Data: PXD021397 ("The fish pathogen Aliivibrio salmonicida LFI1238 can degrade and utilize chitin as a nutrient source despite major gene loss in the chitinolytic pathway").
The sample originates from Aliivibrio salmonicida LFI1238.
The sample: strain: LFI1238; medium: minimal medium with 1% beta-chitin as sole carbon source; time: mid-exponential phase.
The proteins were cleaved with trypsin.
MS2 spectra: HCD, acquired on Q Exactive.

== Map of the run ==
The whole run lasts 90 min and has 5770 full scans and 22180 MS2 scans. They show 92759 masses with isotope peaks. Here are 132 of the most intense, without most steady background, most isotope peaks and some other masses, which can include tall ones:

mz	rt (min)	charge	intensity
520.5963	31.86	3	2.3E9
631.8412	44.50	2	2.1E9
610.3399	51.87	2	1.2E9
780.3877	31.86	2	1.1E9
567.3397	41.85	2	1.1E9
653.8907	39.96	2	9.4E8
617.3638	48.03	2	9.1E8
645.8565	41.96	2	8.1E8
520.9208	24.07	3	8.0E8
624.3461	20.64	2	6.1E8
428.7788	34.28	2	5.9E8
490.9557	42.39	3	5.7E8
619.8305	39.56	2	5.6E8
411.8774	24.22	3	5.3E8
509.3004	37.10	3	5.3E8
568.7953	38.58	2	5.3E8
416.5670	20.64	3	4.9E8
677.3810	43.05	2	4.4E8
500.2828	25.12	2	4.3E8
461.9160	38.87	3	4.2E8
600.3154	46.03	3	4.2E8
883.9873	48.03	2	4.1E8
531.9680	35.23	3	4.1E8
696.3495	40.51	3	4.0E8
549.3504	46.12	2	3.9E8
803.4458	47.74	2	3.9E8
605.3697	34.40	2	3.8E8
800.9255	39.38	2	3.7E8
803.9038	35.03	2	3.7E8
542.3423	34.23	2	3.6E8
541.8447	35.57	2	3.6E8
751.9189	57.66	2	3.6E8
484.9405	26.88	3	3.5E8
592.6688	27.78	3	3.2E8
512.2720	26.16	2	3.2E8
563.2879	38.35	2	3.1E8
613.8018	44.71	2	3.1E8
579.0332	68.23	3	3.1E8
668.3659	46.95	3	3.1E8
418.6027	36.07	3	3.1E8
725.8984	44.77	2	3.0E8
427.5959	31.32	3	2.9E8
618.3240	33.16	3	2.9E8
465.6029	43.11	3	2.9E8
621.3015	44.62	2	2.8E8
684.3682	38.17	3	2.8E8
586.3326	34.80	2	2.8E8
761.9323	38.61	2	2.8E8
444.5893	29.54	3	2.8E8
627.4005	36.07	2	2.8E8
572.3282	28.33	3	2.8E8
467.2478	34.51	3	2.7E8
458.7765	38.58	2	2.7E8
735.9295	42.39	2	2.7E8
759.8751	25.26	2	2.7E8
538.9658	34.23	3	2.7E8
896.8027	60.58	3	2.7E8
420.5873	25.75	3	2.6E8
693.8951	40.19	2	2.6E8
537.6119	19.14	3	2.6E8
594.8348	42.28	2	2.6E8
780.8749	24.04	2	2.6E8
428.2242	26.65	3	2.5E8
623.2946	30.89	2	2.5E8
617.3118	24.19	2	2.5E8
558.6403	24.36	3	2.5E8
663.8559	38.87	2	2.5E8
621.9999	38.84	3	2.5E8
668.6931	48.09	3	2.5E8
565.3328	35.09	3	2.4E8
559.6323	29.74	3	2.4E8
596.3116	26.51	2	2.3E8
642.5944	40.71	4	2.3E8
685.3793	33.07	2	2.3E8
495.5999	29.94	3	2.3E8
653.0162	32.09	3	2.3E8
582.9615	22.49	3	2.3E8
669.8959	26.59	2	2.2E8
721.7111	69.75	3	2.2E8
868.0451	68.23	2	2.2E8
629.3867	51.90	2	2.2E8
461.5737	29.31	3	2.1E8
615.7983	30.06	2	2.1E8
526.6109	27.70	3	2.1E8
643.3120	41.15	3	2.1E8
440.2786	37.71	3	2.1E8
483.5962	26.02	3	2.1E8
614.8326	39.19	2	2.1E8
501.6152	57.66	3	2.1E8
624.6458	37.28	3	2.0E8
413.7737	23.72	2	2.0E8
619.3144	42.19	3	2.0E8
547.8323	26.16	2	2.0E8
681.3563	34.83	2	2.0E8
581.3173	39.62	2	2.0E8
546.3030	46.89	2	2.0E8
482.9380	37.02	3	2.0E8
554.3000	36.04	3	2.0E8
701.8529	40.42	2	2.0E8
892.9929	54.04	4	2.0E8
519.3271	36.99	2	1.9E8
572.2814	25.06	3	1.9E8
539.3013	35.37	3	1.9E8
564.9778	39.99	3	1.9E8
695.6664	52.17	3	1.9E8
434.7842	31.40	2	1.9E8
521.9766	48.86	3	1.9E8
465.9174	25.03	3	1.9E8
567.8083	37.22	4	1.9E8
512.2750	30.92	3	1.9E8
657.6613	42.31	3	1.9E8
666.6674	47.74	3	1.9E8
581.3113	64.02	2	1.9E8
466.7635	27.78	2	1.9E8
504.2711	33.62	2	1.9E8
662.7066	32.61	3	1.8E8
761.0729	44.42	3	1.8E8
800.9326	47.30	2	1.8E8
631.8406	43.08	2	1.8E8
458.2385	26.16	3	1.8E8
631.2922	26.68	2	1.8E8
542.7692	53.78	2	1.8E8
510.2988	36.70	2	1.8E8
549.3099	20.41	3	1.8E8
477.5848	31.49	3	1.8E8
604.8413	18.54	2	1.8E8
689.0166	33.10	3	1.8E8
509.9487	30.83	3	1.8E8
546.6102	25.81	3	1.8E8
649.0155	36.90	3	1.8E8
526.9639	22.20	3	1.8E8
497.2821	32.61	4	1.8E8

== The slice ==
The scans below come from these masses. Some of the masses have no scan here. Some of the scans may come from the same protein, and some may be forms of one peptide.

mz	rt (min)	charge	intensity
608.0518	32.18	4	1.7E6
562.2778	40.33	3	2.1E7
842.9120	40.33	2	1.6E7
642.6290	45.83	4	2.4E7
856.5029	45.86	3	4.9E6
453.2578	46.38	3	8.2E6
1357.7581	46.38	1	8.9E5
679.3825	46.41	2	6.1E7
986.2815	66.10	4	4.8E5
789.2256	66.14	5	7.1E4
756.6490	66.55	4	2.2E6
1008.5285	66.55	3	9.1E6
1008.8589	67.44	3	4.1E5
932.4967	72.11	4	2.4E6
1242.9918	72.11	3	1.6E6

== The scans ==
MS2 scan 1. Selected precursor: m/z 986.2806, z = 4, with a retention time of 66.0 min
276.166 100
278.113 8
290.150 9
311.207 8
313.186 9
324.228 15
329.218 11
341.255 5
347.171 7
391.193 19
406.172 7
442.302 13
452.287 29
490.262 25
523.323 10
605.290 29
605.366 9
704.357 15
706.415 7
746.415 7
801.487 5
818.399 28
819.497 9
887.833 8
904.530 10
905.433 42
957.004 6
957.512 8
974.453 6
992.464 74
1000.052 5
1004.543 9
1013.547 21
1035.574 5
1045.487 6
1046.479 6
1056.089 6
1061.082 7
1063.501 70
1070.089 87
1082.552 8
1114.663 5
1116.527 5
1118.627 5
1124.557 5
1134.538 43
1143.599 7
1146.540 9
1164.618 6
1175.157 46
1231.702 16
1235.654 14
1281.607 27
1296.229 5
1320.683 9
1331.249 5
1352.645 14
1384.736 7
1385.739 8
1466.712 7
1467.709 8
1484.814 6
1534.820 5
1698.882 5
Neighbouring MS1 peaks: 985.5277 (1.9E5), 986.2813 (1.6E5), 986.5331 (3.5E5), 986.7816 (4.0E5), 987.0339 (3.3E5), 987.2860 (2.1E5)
Best candidate: SKIIYTITDEAPALATHSLLPIIQAFAASSNVDVDTR - 0.99
Interpreted peaks: 276.166 (y2 +TR), 391.193 (y3 +D), 490.262 (y4 +V), 605.290 (y5 +D), 704.357 (y6 +V), 818.399 (y7 +N), 905.433 (y8 +S), 992.464 (y9 +S), 1063.501 (y10 +A), 1134.538 (y11 +A), 1281.607 (y12 +F), 1352.645 (y13 +A), 329.218 (b3 +SKI), 442.302 (b4 +I), 605.366 (b5 +Y), 706.415 (b6 +T), 819.497 (b7 +I), 1035.574 (b9 +TD), 1164.618 (b10 +E), 1235.654 (b11 +A), 957.004 (b18²⁺), 1013.547 (b19²⁺ +L), 1070.089 (b20²⁺ +L), 1175.157 (b22²⁺ +PI), 1231.702 (b23²⁺ +I), 1331.249 (b25²⁺ +QA), 887.833 (b25³⁺), 974.453 (y9-H2O), 1045.487 (y10-H2O), 1046.479 (y10-NH3), 1116.527 (y11-H2O), 311.207 (b3-H2O), 801.487 (b7-H2O), 1385.739 (b13-H2O), 1004.543 (b19-H2O²⁺), 1061.082 (b20-H2O²⁺), 290.150 (int(AFA)), 313.186 (int(IQA)), 324.228 (int(LLP)), 347.171 (int(QAF)), 452.287 (int(PIIQ)), 523.323 (int(PIIQA)), 957.512 (b18²⁺+i)

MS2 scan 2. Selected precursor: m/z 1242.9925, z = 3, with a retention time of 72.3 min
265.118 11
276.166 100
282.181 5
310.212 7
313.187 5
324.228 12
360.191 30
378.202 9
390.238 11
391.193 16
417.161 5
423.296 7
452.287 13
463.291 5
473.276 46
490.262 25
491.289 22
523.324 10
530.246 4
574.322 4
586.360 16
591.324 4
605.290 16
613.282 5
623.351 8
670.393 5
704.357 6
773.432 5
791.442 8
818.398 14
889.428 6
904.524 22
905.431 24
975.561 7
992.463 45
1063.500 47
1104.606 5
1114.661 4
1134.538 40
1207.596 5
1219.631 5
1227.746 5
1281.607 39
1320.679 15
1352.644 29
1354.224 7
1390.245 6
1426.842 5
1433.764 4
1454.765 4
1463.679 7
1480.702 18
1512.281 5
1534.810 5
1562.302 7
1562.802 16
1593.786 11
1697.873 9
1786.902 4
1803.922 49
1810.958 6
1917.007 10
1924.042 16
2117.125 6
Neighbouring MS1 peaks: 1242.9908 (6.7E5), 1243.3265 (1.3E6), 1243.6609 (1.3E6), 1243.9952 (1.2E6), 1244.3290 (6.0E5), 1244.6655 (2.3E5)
Compared with scan 1, this peptide measures about 215.14 Da lighter. The peaks in common include that scan's y6, y7, y8, y9, y10, y11, y12 and y13. Moved by the same mass: scan 1's b5 to 390.238 (b3 here), b6 to 491.289 (b4 here).
Best candidate: IIYTITDEAPALATHSLLPIIQAFAASSNVDVDTR - 0.99
Interpreted peaks: 276.166 (y2 +TR), 391.193 (y3 +D), 490.262 (y4 +V), 605.290 (y5 +D), 704.357 (y6 +V), 818.398 (y7 +N), 905.431 (y8 +S), 992.463 (y9 +S), 1063.500 (y10 +A), 1134.538 (y11 +A), 1281.607 (y12 +F), 1352.644 (y13 +A), 1480.702 (y14 +Q), 1593.786 (y15 +I), 1803.922 (y17 +PI), 1917.007 (y18 +L), 2117.125 (y20 +SL), 1354.224 (y26²⁺), 1562.302 (y30²⁺), 390.238 (b3 +IIY), 491.289 (b4 +T), 1697.873 (b16), 1810.958 (b17 +L), 1924.042 (b18 +L), 1463.679 (y14-NH3), 1786.902 (y17-NH3), 473.276 (b4-H2O), 586.360 (b5-H2O), 463.291 (a4), 265.118 (int(YT)), 282.181 (int(PAL)), 313.187 (int(IQA)), 324.228 (int(LLP)), 360.191 (int(IYT-H2O)), 378.202 (int(IYT)), 417.161 (int(TDEA)), 452.287 (int(PIIQ)), 523.324 (int(PIIQA)), 591.324 (int(PALATH)), 670.393 (int(PIIQAF)), 1562.802 (y30²⁺+i)

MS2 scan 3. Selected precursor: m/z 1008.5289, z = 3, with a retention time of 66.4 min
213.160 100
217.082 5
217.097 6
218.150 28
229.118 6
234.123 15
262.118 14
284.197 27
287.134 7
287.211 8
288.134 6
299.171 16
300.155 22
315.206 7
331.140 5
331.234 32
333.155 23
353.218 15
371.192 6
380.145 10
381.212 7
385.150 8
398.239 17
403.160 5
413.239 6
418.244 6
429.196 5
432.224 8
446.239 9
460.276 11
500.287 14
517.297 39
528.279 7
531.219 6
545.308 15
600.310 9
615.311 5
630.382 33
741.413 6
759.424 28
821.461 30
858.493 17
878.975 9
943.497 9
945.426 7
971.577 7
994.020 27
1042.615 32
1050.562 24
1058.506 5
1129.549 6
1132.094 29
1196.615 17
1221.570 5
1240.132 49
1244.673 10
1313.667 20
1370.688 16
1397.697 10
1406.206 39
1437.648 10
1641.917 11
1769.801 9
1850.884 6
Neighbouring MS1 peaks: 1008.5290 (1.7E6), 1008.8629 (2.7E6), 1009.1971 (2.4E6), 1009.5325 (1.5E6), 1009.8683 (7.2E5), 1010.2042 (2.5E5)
Best candidate: VIANFSEYLTEDQRISDALVELGELAK - 0.99
Interpreted peaks: 218.150 (y2 +AK), 331.234 (y3 +L), 460.276 (y4 +E), 517.297 (y5 +G), 630.382 (y6 +L), 759.424 (y7 +E), 858.493 (y8 +V), 971.577 (y9 +L), 1042.615 (y10 +A), 1244.673 (y12 +SD), 1641.917 (y15 +QRI), 821.461 (y15²⁺), 878.975 (y16²⁺ +D), 943.497 (y17²⁺ +E), 994.020 (y18²⁺ +T), 1050.562 (y19²⁺ +L), 1132.094 (y20²⁺ +Y), 1196.615 (y21²⁺ +E), 1240.132 (y22²⁺ +S), 1313.667 (y23²⁺ +F), 1370.688 (y24²⁺ +N), 1406.206 (y25²⁺ +A), 213.160 (b2 +VI), 284.197 (b3 +A), 398.239 (b4 +N), 545.308 (b5 +F), 741.413 (y7-H2O), 1397.697 (y25-NH3²⁺), 381.212 (b4-NH3), 528.279 (b5-NH3), 615.311 (b6-NH3), 217.082 (int(SE)), 229.118 (int(VE)), 234.123 (int(NF-CO)), 262.118 (int(NF)), 299.171 (int(IAN)), 300.155 (int(DAL)), 333.155 (int(ANF)), 371.192 (int(GELA)), 380.145 (int(SEY)), 413.239 (int(ALVE)), 429.196 (int(ELGE)), 446.239 (int(IANF))

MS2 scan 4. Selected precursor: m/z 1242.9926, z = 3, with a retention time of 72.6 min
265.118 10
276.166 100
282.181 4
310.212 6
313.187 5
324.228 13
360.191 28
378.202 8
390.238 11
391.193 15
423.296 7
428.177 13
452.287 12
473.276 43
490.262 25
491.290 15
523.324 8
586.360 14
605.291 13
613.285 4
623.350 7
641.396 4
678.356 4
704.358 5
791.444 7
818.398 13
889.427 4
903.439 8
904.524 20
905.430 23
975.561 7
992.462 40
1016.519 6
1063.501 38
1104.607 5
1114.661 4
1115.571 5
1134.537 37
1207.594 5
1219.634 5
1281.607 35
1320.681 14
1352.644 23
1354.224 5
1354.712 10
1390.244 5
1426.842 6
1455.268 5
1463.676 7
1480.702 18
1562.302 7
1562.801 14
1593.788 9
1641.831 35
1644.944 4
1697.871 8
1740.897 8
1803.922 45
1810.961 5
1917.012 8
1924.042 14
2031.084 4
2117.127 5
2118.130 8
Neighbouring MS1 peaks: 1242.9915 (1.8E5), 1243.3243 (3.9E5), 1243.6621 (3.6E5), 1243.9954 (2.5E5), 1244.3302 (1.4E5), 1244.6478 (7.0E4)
The same precursor as scan 2 and at about the same time. Recurring here: that scan's y13, y14, y15, y17, y18, y20, y26²⁺ and y30²⁺.
Best candidate: IIYTITDEAPALATHSLLPIIQAFAASSNVDVDTR - 0.99
Interpreted peaks: 276.166 (y2 +TR), 391.193 (y3 +D), 490.262 (y4 +V), 605.291 (y5 +D), 704.358 (y6 +V), 818.398 (y7 +N), 905.430 (y8 +S), 992.462 (y9 +S), 1063.501 (y10 +A), 1134.537 (y11 +A), 1281.607 (y12 +F), 1352.644 (y13 +A), 1480.702 (y14 +Q), 1593.788 (y15 +I), 1803.922 (y17 +PI), 1917.012 (y18 +L), 2117.127 (y20 +SL), 1354.224 (y26²⁺), 1562.302 (y30²⁺), 390.238 (b3 +IIY), 491.290 (b4 +T), 1697.871 (b16), 1810.961 (b17 +L), 1924.042 (b18 +L), 1463.676 (y14-NH3), 473.276 (b4-H2O), 586.360 (b5-H2O), 265.118 (int(YT)), 282.181 (int(PAL)), 313.187 (int(IQA)), 324.228 (int(LLP)), 360.191 (int(IYT-H2O)), 378.202 (int(IYT)), 452.287 (int(PIIQ)), 523.324 (int(PIIQA)), 1562.801 (y30²⁺+i), 2118.130 (y20+i)

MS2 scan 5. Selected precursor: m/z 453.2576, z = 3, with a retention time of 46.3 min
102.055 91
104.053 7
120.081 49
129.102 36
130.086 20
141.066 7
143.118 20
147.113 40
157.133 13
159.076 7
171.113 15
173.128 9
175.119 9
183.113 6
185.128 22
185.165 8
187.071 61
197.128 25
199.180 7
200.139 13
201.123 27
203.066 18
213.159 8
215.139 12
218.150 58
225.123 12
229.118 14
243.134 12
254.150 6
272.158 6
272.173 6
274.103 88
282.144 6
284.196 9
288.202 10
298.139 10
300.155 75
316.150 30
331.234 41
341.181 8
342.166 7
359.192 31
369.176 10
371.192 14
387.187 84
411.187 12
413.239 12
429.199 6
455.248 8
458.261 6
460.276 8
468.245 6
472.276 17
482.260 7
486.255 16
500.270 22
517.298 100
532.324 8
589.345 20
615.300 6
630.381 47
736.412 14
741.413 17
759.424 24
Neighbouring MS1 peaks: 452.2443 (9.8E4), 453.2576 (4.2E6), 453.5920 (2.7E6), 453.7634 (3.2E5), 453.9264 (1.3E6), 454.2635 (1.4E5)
Against scan 3, this peptide measures about 1665.81 Da lighter. Shared peaks include scan 3's y2, y3, y4, y5, y6 and y7.
Best candidate: ISDALVELGELAK - 0.99
Interpreted peaks: 147.113 (y1 +K), 218.150 (y2 +A), 331.234 (y3 +L), 460.276 (y4 +E), 517.298 (y5 +G), 630.381 (y6 +L), 759.424 (y7 +E), 201.123 (b2 +IS), 316.150 (b3 +D), 387.187 (b4 +A), 500.270 (b5 +L), 129.102 (y1-H2O), 130.086 (y1-NH3), 200.139 (y2-H2O), 741.413 (y7-H2O), 183.113 (b2-H2O), 298.139 (b3-H2O), 369.176 (b4-H2O), 482.260 (b5-H2O), 173.128 (a2), 359.192 (a4), 472.276 (a5), 274.103 (int(SDA)), 284.196 (int(ALV)), 300.155 (int(DAL)), 371.192 (int(GELA)), 413.239 (int(ALVE)), 429.199 (int(ELGE)), 102.055 (imm. E)

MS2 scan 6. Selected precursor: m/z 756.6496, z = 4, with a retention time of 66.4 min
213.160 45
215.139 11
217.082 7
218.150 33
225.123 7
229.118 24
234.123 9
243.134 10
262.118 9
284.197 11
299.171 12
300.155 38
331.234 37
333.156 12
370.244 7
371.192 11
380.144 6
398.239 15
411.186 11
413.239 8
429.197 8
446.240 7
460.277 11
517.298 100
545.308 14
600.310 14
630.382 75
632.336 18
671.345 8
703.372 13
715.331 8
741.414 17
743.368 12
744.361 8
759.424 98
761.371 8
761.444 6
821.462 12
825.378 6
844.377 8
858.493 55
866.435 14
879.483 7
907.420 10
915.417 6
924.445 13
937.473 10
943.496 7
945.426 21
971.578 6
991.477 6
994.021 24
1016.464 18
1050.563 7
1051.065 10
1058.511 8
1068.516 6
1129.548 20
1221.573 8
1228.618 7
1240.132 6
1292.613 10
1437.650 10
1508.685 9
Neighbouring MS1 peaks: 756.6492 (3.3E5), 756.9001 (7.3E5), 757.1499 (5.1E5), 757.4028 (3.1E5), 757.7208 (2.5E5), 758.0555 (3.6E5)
Same neutral mass as scan 3, in a different charge state and at about the same time. The peaks in common include that scan's y7, y8, y9, y15²⁺, y17²⁺, y18²⁺, y19²⁺ and y22²⁺.
Best candidate: VIANFSEYLTEDQRISDALVELGELAK - 0.90
Interpreted peaks: 218.150 (y2 +AK), 331.234 (y3 +L), 460.277 (y4 +E), 517.298 (y5 +G), 630.382 (y6 +L), 759.424 (y7 +E), 858.493 (y8 +V), 971.578 (y9 +L), 821.462 (y15²⁺), 943.496 (y17²⁺ +ED), 994.021 (y18²⁺ +T), 1050.563 (y19²⁺ +L), 1240.132 (y22²⁺ +SEY), 213.160 (b2 +VI), 284.197 (b3 +A), 398.239 (b4 +N), 545.308 (b5 +F), 632.336 (b6 +S), 924.445 (b8 +EY), 991.477 (b17²⁺), 741.414 (y7-H2O), 743.368 (b7-H2O), 744.361 (b7-NH3), 907.420 (b8-NH3), 370.244 (a4), 215.139 (int(LT)), 217.082 (int(SE)), 225.123 (int(EL-H2O)), 229.118 (int(VE)), 234.123 (int(NF-CO)), 243.134 (int(EL)), 262.118 (int(NF)), 299.171 (int(IAN)), 300.155 (int(DAL)), 333.156 (int(ANF)), 371.192 (int(GELA)), 380.144 (int(SEY)), 413.239 (int(ALVE)), 429.197 (int(ELGE)), 446.240 (int(IANF)), 1051.065 (y19²⁺+i)

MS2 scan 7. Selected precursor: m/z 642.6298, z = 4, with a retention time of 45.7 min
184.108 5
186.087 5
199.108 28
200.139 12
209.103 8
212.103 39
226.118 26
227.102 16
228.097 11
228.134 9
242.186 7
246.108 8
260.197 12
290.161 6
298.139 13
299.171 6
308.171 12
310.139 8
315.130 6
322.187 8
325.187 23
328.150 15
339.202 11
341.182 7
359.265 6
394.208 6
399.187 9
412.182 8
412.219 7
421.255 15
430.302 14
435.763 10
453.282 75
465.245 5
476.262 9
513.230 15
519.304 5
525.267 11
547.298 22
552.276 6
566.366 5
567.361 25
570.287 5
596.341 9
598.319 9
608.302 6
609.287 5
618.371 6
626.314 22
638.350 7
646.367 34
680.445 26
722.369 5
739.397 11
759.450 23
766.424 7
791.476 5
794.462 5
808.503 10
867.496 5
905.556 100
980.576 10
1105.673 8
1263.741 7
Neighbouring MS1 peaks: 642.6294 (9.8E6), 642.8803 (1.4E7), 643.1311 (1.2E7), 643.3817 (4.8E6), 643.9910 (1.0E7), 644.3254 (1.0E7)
Best candidate: TPEANIIKLPNISASIPQLHAVIK - 0.99
Interpreted peaks: 260.197 (y2 +IK), 359.265 (y3 +V), 430.302 (y4 +A), 567.361 (y5 +H), 680.445 (y6 +L), 808.503 (y7 +Q), 905.556 (y8 +P), 453.282 (y8²⁺), 1105.673 (y10 +SI), 1263.741 (y12 +SA), 794.462 (y15²⁺ +PNI), 199.108 (b2 +TP), 328.150 (b3 +E), 399.187 (b4 +A), 513.230 (b5 +N), 626.314 (b6 +I), 739.397 (b7 +I), 867.496 (b8 +K), 980.576 (b9 +L), 596.341 (b11²⁺ +PN), 242.186 (y2-H2O), 791.476 (y7-NH3), 310.139 (b3-H2O), 608.302 (b6-H2O), 609.287 (b6-NH3), 722.369 (b7-NH3), 766.424 (b15-H2O²⁺), 598.319 (a6), 184.108 (int(PN-CO)), 186.087 (int(AN)), 200.139 (int(NI-CO)), 209.103 (int(HA)), 212.103 (int(PN)), 226.118 (int(PQ)), 227.102 (int(PE)), 228.097 (int(SAS-H2O)), 228.134 (int(NI)), 246.108 (int(SAS)), 298.139 (int(PEA)), 299.171 (int(ANI)), 308.171 (int(HAV)), 315.130 (int(EAN)), 322.187 (int(LHA)), 325.187 (int(LPN)), 339.202 (int(IPQ)), 412.182 (int(PEAN)), 412.219 (int(PNIS)), 421.255 (int(LHAV)), 476.262 (int(PQLH)), 525.267 (int(PEANI)), 547.298 (int(PQLHA)), 570.287 (int(PNISAS)), 638.350 (int(PEANII)), 646.367 (int(PQLHAV))

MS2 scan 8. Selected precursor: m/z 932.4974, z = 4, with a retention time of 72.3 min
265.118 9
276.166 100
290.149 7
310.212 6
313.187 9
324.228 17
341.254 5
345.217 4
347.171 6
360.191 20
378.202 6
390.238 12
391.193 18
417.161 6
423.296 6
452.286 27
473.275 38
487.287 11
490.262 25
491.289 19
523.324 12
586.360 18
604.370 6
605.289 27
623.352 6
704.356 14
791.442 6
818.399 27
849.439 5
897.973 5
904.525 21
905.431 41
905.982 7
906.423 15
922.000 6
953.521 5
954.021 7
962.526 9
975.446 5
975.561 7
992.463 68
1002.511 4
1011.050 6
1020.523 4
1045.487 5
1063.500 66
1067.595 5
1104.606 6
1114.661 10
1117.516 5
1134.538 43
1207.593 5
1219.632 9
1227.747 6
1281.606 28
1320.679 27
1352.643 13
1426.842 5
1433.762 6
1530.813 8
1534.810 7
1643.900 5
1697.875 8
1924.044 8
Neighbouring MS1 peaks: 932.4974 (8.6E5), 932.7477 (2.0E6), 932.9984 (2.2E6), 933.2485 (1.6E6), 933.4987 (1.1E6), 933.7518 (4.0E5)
Same neutral mass as scan 4, in a different charge state and at about the same time. Recurring here: scan 4's y6, y7, y8, y9, y10, y11, y12 and y13.
Best candidate: IIYTITDEAPALATHSLLPIIQAFAASSNVDVDTR - 0.99
Interpreted peaks: 276.166 (y2 +TR), 391.193 (y3 +D), 490.262 (y4 +V), 605.289 (y5 +D), 704.356 (y6 +V), 818.399 (y7 +N), 905.431 (y8 +S), 992.463 (y9 +S), 1063.500 (y10 +A), 1134.538 (y11 +A), 1281.606 (y12 +F), 1352.643 (y13 +A), 390.238 (b3 +IIY), 491.289 (b4 +T), 604.370 (b5 +I), 1020.523 (b9), 1697.875 (b16), 849.439 (b16²⁺), 905.982 (b17²⁺ +L), 1924.044 (b18 +L), 962.526 (b18²⁺), 1011.050 (b19²⁺ +P), 1067.595 (b20²⁺ +I), 975.446 (y9-NH3), 1045.487 (y10-H2O), 1117.516 (y11-NH3), 473.275 (b4-H2O), 586.360 (b5-H2O), 1002.511 (b9-H2O), 953.521 (b18-H2O²⁺), 265.118 (int(YT)), 290.149 (int(AFA)), 313.187 (int(IQA)), 324.228 (int(LLP)), 347.171 (int(QAF)), 360.191 (int(IYT-H2O)), 378.202 (int(IYT)), 417.161 (int(TDEA)), 452.286 (int(PIIQ)), 523.324 (int(PIIQA)), 954.021 (b18-H2O²⁺+i)

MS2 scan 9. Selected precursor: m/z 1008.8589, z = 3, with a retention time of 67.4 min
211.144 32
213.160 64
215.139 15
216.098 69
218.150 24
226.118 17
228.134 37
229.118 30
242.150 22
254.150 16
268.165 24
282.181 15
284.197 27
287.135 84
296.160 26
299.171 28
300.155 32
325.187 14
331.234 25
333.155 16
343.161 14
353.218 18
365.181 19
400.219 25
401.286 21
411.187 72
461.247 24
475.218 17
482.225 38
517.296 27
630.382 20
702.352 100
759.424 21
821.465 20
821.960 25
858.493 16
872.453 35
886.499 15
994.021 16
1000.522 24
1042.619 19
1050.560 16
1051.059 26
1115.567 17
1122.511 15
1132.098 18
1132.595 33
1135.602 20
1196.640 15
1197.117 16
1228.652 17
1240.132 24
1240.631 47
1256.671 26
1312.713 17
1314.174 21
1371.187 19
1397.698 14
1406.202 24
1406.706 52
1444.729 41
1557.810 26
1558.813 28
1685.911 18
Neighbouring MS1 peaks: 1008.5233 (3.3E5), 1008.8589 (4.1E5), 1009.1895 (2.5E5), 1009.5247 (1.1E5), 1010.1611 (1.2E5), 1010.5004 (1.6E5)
Best candidate: VIANFSEYLTEDQRISDALVELGELAK selected as M+1 - 0.50; or VIANFSEYLTEDQ(+0.98)RISDALVELGELAK - 0.10; or VIAN(+0.98)FSEYLTEDQRISDALVELGELAK - 0.10
Interpreted peaks for the leading candidate: 218.150 (y2 +AK), 331.234 (y3 +L), 517.296 (y5 +GE), 630.382 (y6 +L), 759.424 (y7 +E), 858.493 (y8 +V), 1042.619 (y10 +AL), 821.465 (y15²⁺), 994.021 (y18²⁺ +TED), 1050.560 (y19²⁺ +L), 1132.098 (y20²⁺ +Y), 1240.132 (y22²⁺ +SE), 1406.202 (y25²⁺ +ANF), 213.160 (b2 +VI), 284.197 (b3 +A), 1397.698 (y25-NH3²⁺), 299.171 (int(IAN)), 300.155 (int(DAL)), 333.155 (int(ANF)), 821.960 (y15²⁺+i), 1051.059 (y19²⁺+i), 1132.595 (y20²⁺+i), 1240.631 (y22²⁺+i), 1406.706 (y25²⁺+i)

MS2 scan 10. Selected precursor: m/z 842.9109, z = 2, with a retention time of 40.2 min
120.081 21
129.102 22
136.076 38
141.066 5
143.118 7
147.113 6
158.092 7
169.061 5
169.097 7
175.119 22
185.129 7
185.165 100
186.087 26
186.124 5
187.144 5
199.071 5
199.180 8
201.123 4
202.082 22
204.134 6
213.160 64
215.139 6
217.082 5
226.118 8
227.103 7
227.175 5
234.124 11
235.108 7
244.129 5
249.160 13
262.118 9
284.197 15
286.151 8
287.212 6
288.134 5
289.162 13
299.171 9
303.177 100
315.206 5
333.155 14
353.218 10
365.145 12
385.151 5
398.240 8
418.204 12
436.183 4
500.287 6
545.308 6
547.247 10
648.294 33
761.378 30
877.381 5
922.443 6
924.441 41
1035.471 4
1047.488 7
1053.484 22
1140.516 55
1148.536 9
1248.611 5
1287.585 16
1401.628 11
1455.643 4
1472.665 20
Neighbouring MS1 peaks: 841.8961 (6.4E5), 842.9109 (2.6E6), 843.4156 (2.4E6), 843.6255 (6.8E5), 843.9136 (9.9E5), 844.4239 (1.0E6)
Against scan 3, the neutral mass is about 1338.76 Da lighter. The peaks in common include scan 3's b2, b3, b4 and b5.
Best candidate: VIANFSEYLTEDQR - 0.99
Interpreted peaks: 175.119 (y1 +R), 303.177 (y2 +Q), 418.204 (y3 +D), 547.247 (y4 +E), 648.294 (y5 +T), 1053.484 (y8 +EYL), 1140.516 (y9 +S), 1287.585 (y10 +F), 1401.628 (y11 +N), 1472.665 (y12 +A), 213.160 (b2 +VI), 284.197 (b3 +A), 398.240 (b4 +N), 545.308 (b5 +F), 761.378 (b7 +SE), 924.441 (b8 +Y), 158.092 (y1-NH3), 286.151 (y2-NH3), 1035.471 (y8-H2O), 1455.643 (y12-NH3), 185.165 (a2), 185.129 (int(IA)), 186.087 (int(AN)), 187.144 (int(LT-CO)), 199.071 (int(SE-H2O)), 215.139 (int(LT)), 217.082 (int(SE)), 234.124 (int(NF-CO)), 235.108 (int(FS)), 262.118 (int(NF)), 299.171 (int(IAN)), 333.155 (int(ANF)), 120.081 (imm. F), 136.076 (imm. Y)

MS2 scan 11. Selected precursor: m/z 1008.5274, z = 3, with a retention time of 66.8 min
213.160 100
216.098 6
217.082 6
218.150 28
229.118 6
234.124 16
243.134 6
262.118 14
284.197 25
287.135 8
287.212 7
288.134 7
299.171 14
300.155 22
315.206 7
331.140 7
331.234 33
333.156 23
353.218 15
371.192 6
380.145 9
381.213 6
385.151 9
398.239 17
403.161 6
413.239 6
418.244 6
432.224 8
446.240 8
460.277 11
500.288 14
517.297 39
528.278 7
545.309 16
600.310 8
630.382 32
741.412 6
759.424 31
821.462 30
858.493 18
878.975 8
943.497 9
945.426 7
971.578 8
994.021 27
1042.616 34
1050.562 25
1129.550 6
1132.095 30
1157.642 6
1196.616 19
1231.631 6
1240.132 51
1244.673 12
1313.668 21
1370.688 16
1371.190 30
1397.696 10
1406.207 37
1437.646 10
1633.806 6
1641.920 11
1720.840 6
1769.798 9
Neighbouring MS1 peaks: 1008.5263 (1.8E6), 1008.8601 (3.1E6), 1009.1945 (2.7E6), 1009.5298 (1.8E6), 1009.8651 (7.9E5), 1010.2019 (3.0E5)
Same precursor as scan 3 and at about the same time. Recurring here: scan 3's y18²⁺, y19²⁺, y20²⁺, y21²⁺, y22²⁺, y23²⁺, y24²⁺ and y25²⁺.
Best candidate: VIANFSEYLTEDQRISDALVELGELAK - 0.99
Interpreted peaks: 218.150 (y2 +AK), 331.234 (y3 +L), 460.277 (y4 +E), 517.297 (y5 +G), 630.382 (y6 +L), 759.424 (y7 +E), 858.493 (y8 +V), 971.578 (y9 +L), 1042.616 (y10 +A), 1157.642 (y11 +D), 1244.673 (y12 +S), 1641.920 (y15 +QRI), 821.462 (y15²⁺), 878.975 (y16²⁺ +D), 943.497 (y17²⁺ +E), 994.021 (y18²⁺ +T), 1050.562 (y19²⁺ +L), 1132.095 (y20²⁺ +Y), 1196.616 (y21²⁺ +E), 1240.132 (y22²⁺ +S), 1313.668 (y23²⁺ +F), 1370.688 (y24²⁺ +N), 1406.207 (y25²⁺ +A), 213.160 (b2 +VI), 284.197 (b3 +A), 398.239 (b4 +N), 545.309 (b5 +F), 741.412 (y7-H2O), 1397.696 (y25-NH3²⁺), 381.213 (b4-NH3), 528.278 (b5-NH3), 217.082 (int(SE)), 229.118 (int(VE)), 234.124 (int(NF-CO)), 243.134 (int(EL)), 262.118 (int(NF)), 299.171 (int(IAN)), 300.155 (int(DAL)), 333.156 (int(ANF)), 371.192 (int(GELA)), 380.145 (int(SEY)), 413.239 (int(ALVE)), 446.240 (int(IANF)), 1371.190 (y24²⁺+i)

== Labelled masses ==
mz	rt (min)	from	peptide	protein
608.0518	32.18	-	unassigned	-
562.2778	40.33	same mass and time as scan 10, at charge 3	VIANFSEYLTEDQR	icd
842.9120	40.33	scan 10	VIANFSEYLTEDQR	icd
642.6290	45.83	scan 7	TPEANIIKLPNISASIPQLHAVIK	icd
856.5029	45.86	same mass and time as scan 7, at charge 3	TPEANIIKLPNISASIPQLHAVIK	icd
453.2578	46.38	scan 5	ISDALVELGELAK	icd
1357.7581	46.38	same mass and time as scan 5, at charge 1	ISDALVELGELAK	icd
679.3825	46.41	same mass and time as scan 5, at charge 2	ISDALVELGELAK	icd
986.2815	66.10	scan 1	SKIIYTITDEAPALATHSLLPIIQAFAASSNVDVDTR	icd
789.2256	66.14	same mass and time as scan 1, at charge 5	SKIIYTITDEAPALATHSLLPIIQAFAASSNVDVDTR	icd
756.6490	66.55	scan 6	VIANFSEYLTEDQRISDALVELGELAK	icd
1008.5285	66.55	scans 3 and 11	VIANFSEYLTEDQRISDALVELGELAK	icd
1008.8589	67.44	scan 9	VIANFSEYLTEDQRISDALVELGELAK selected as M+1 (uncertain)	icd, if the peptide is right
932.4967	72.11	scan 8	IIYTITDEAPALATHSLLPIIQAFAASSNVDVDTR	icd
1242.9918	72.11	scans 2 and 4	IIYTITDEAPALATHSLLPIIQAFAASSNVDVDTR	icd

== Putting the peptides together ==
- Scans 1, 2, 3, 4, 5, 6, 7, 8, 10 and 11: 6 peptides of Isocitrate dehydrogenase [NADP] (icd, B6EIM0). These scans cover residues 6-42 and 50-100 of its 742 residues. Scan 9 may belong here too.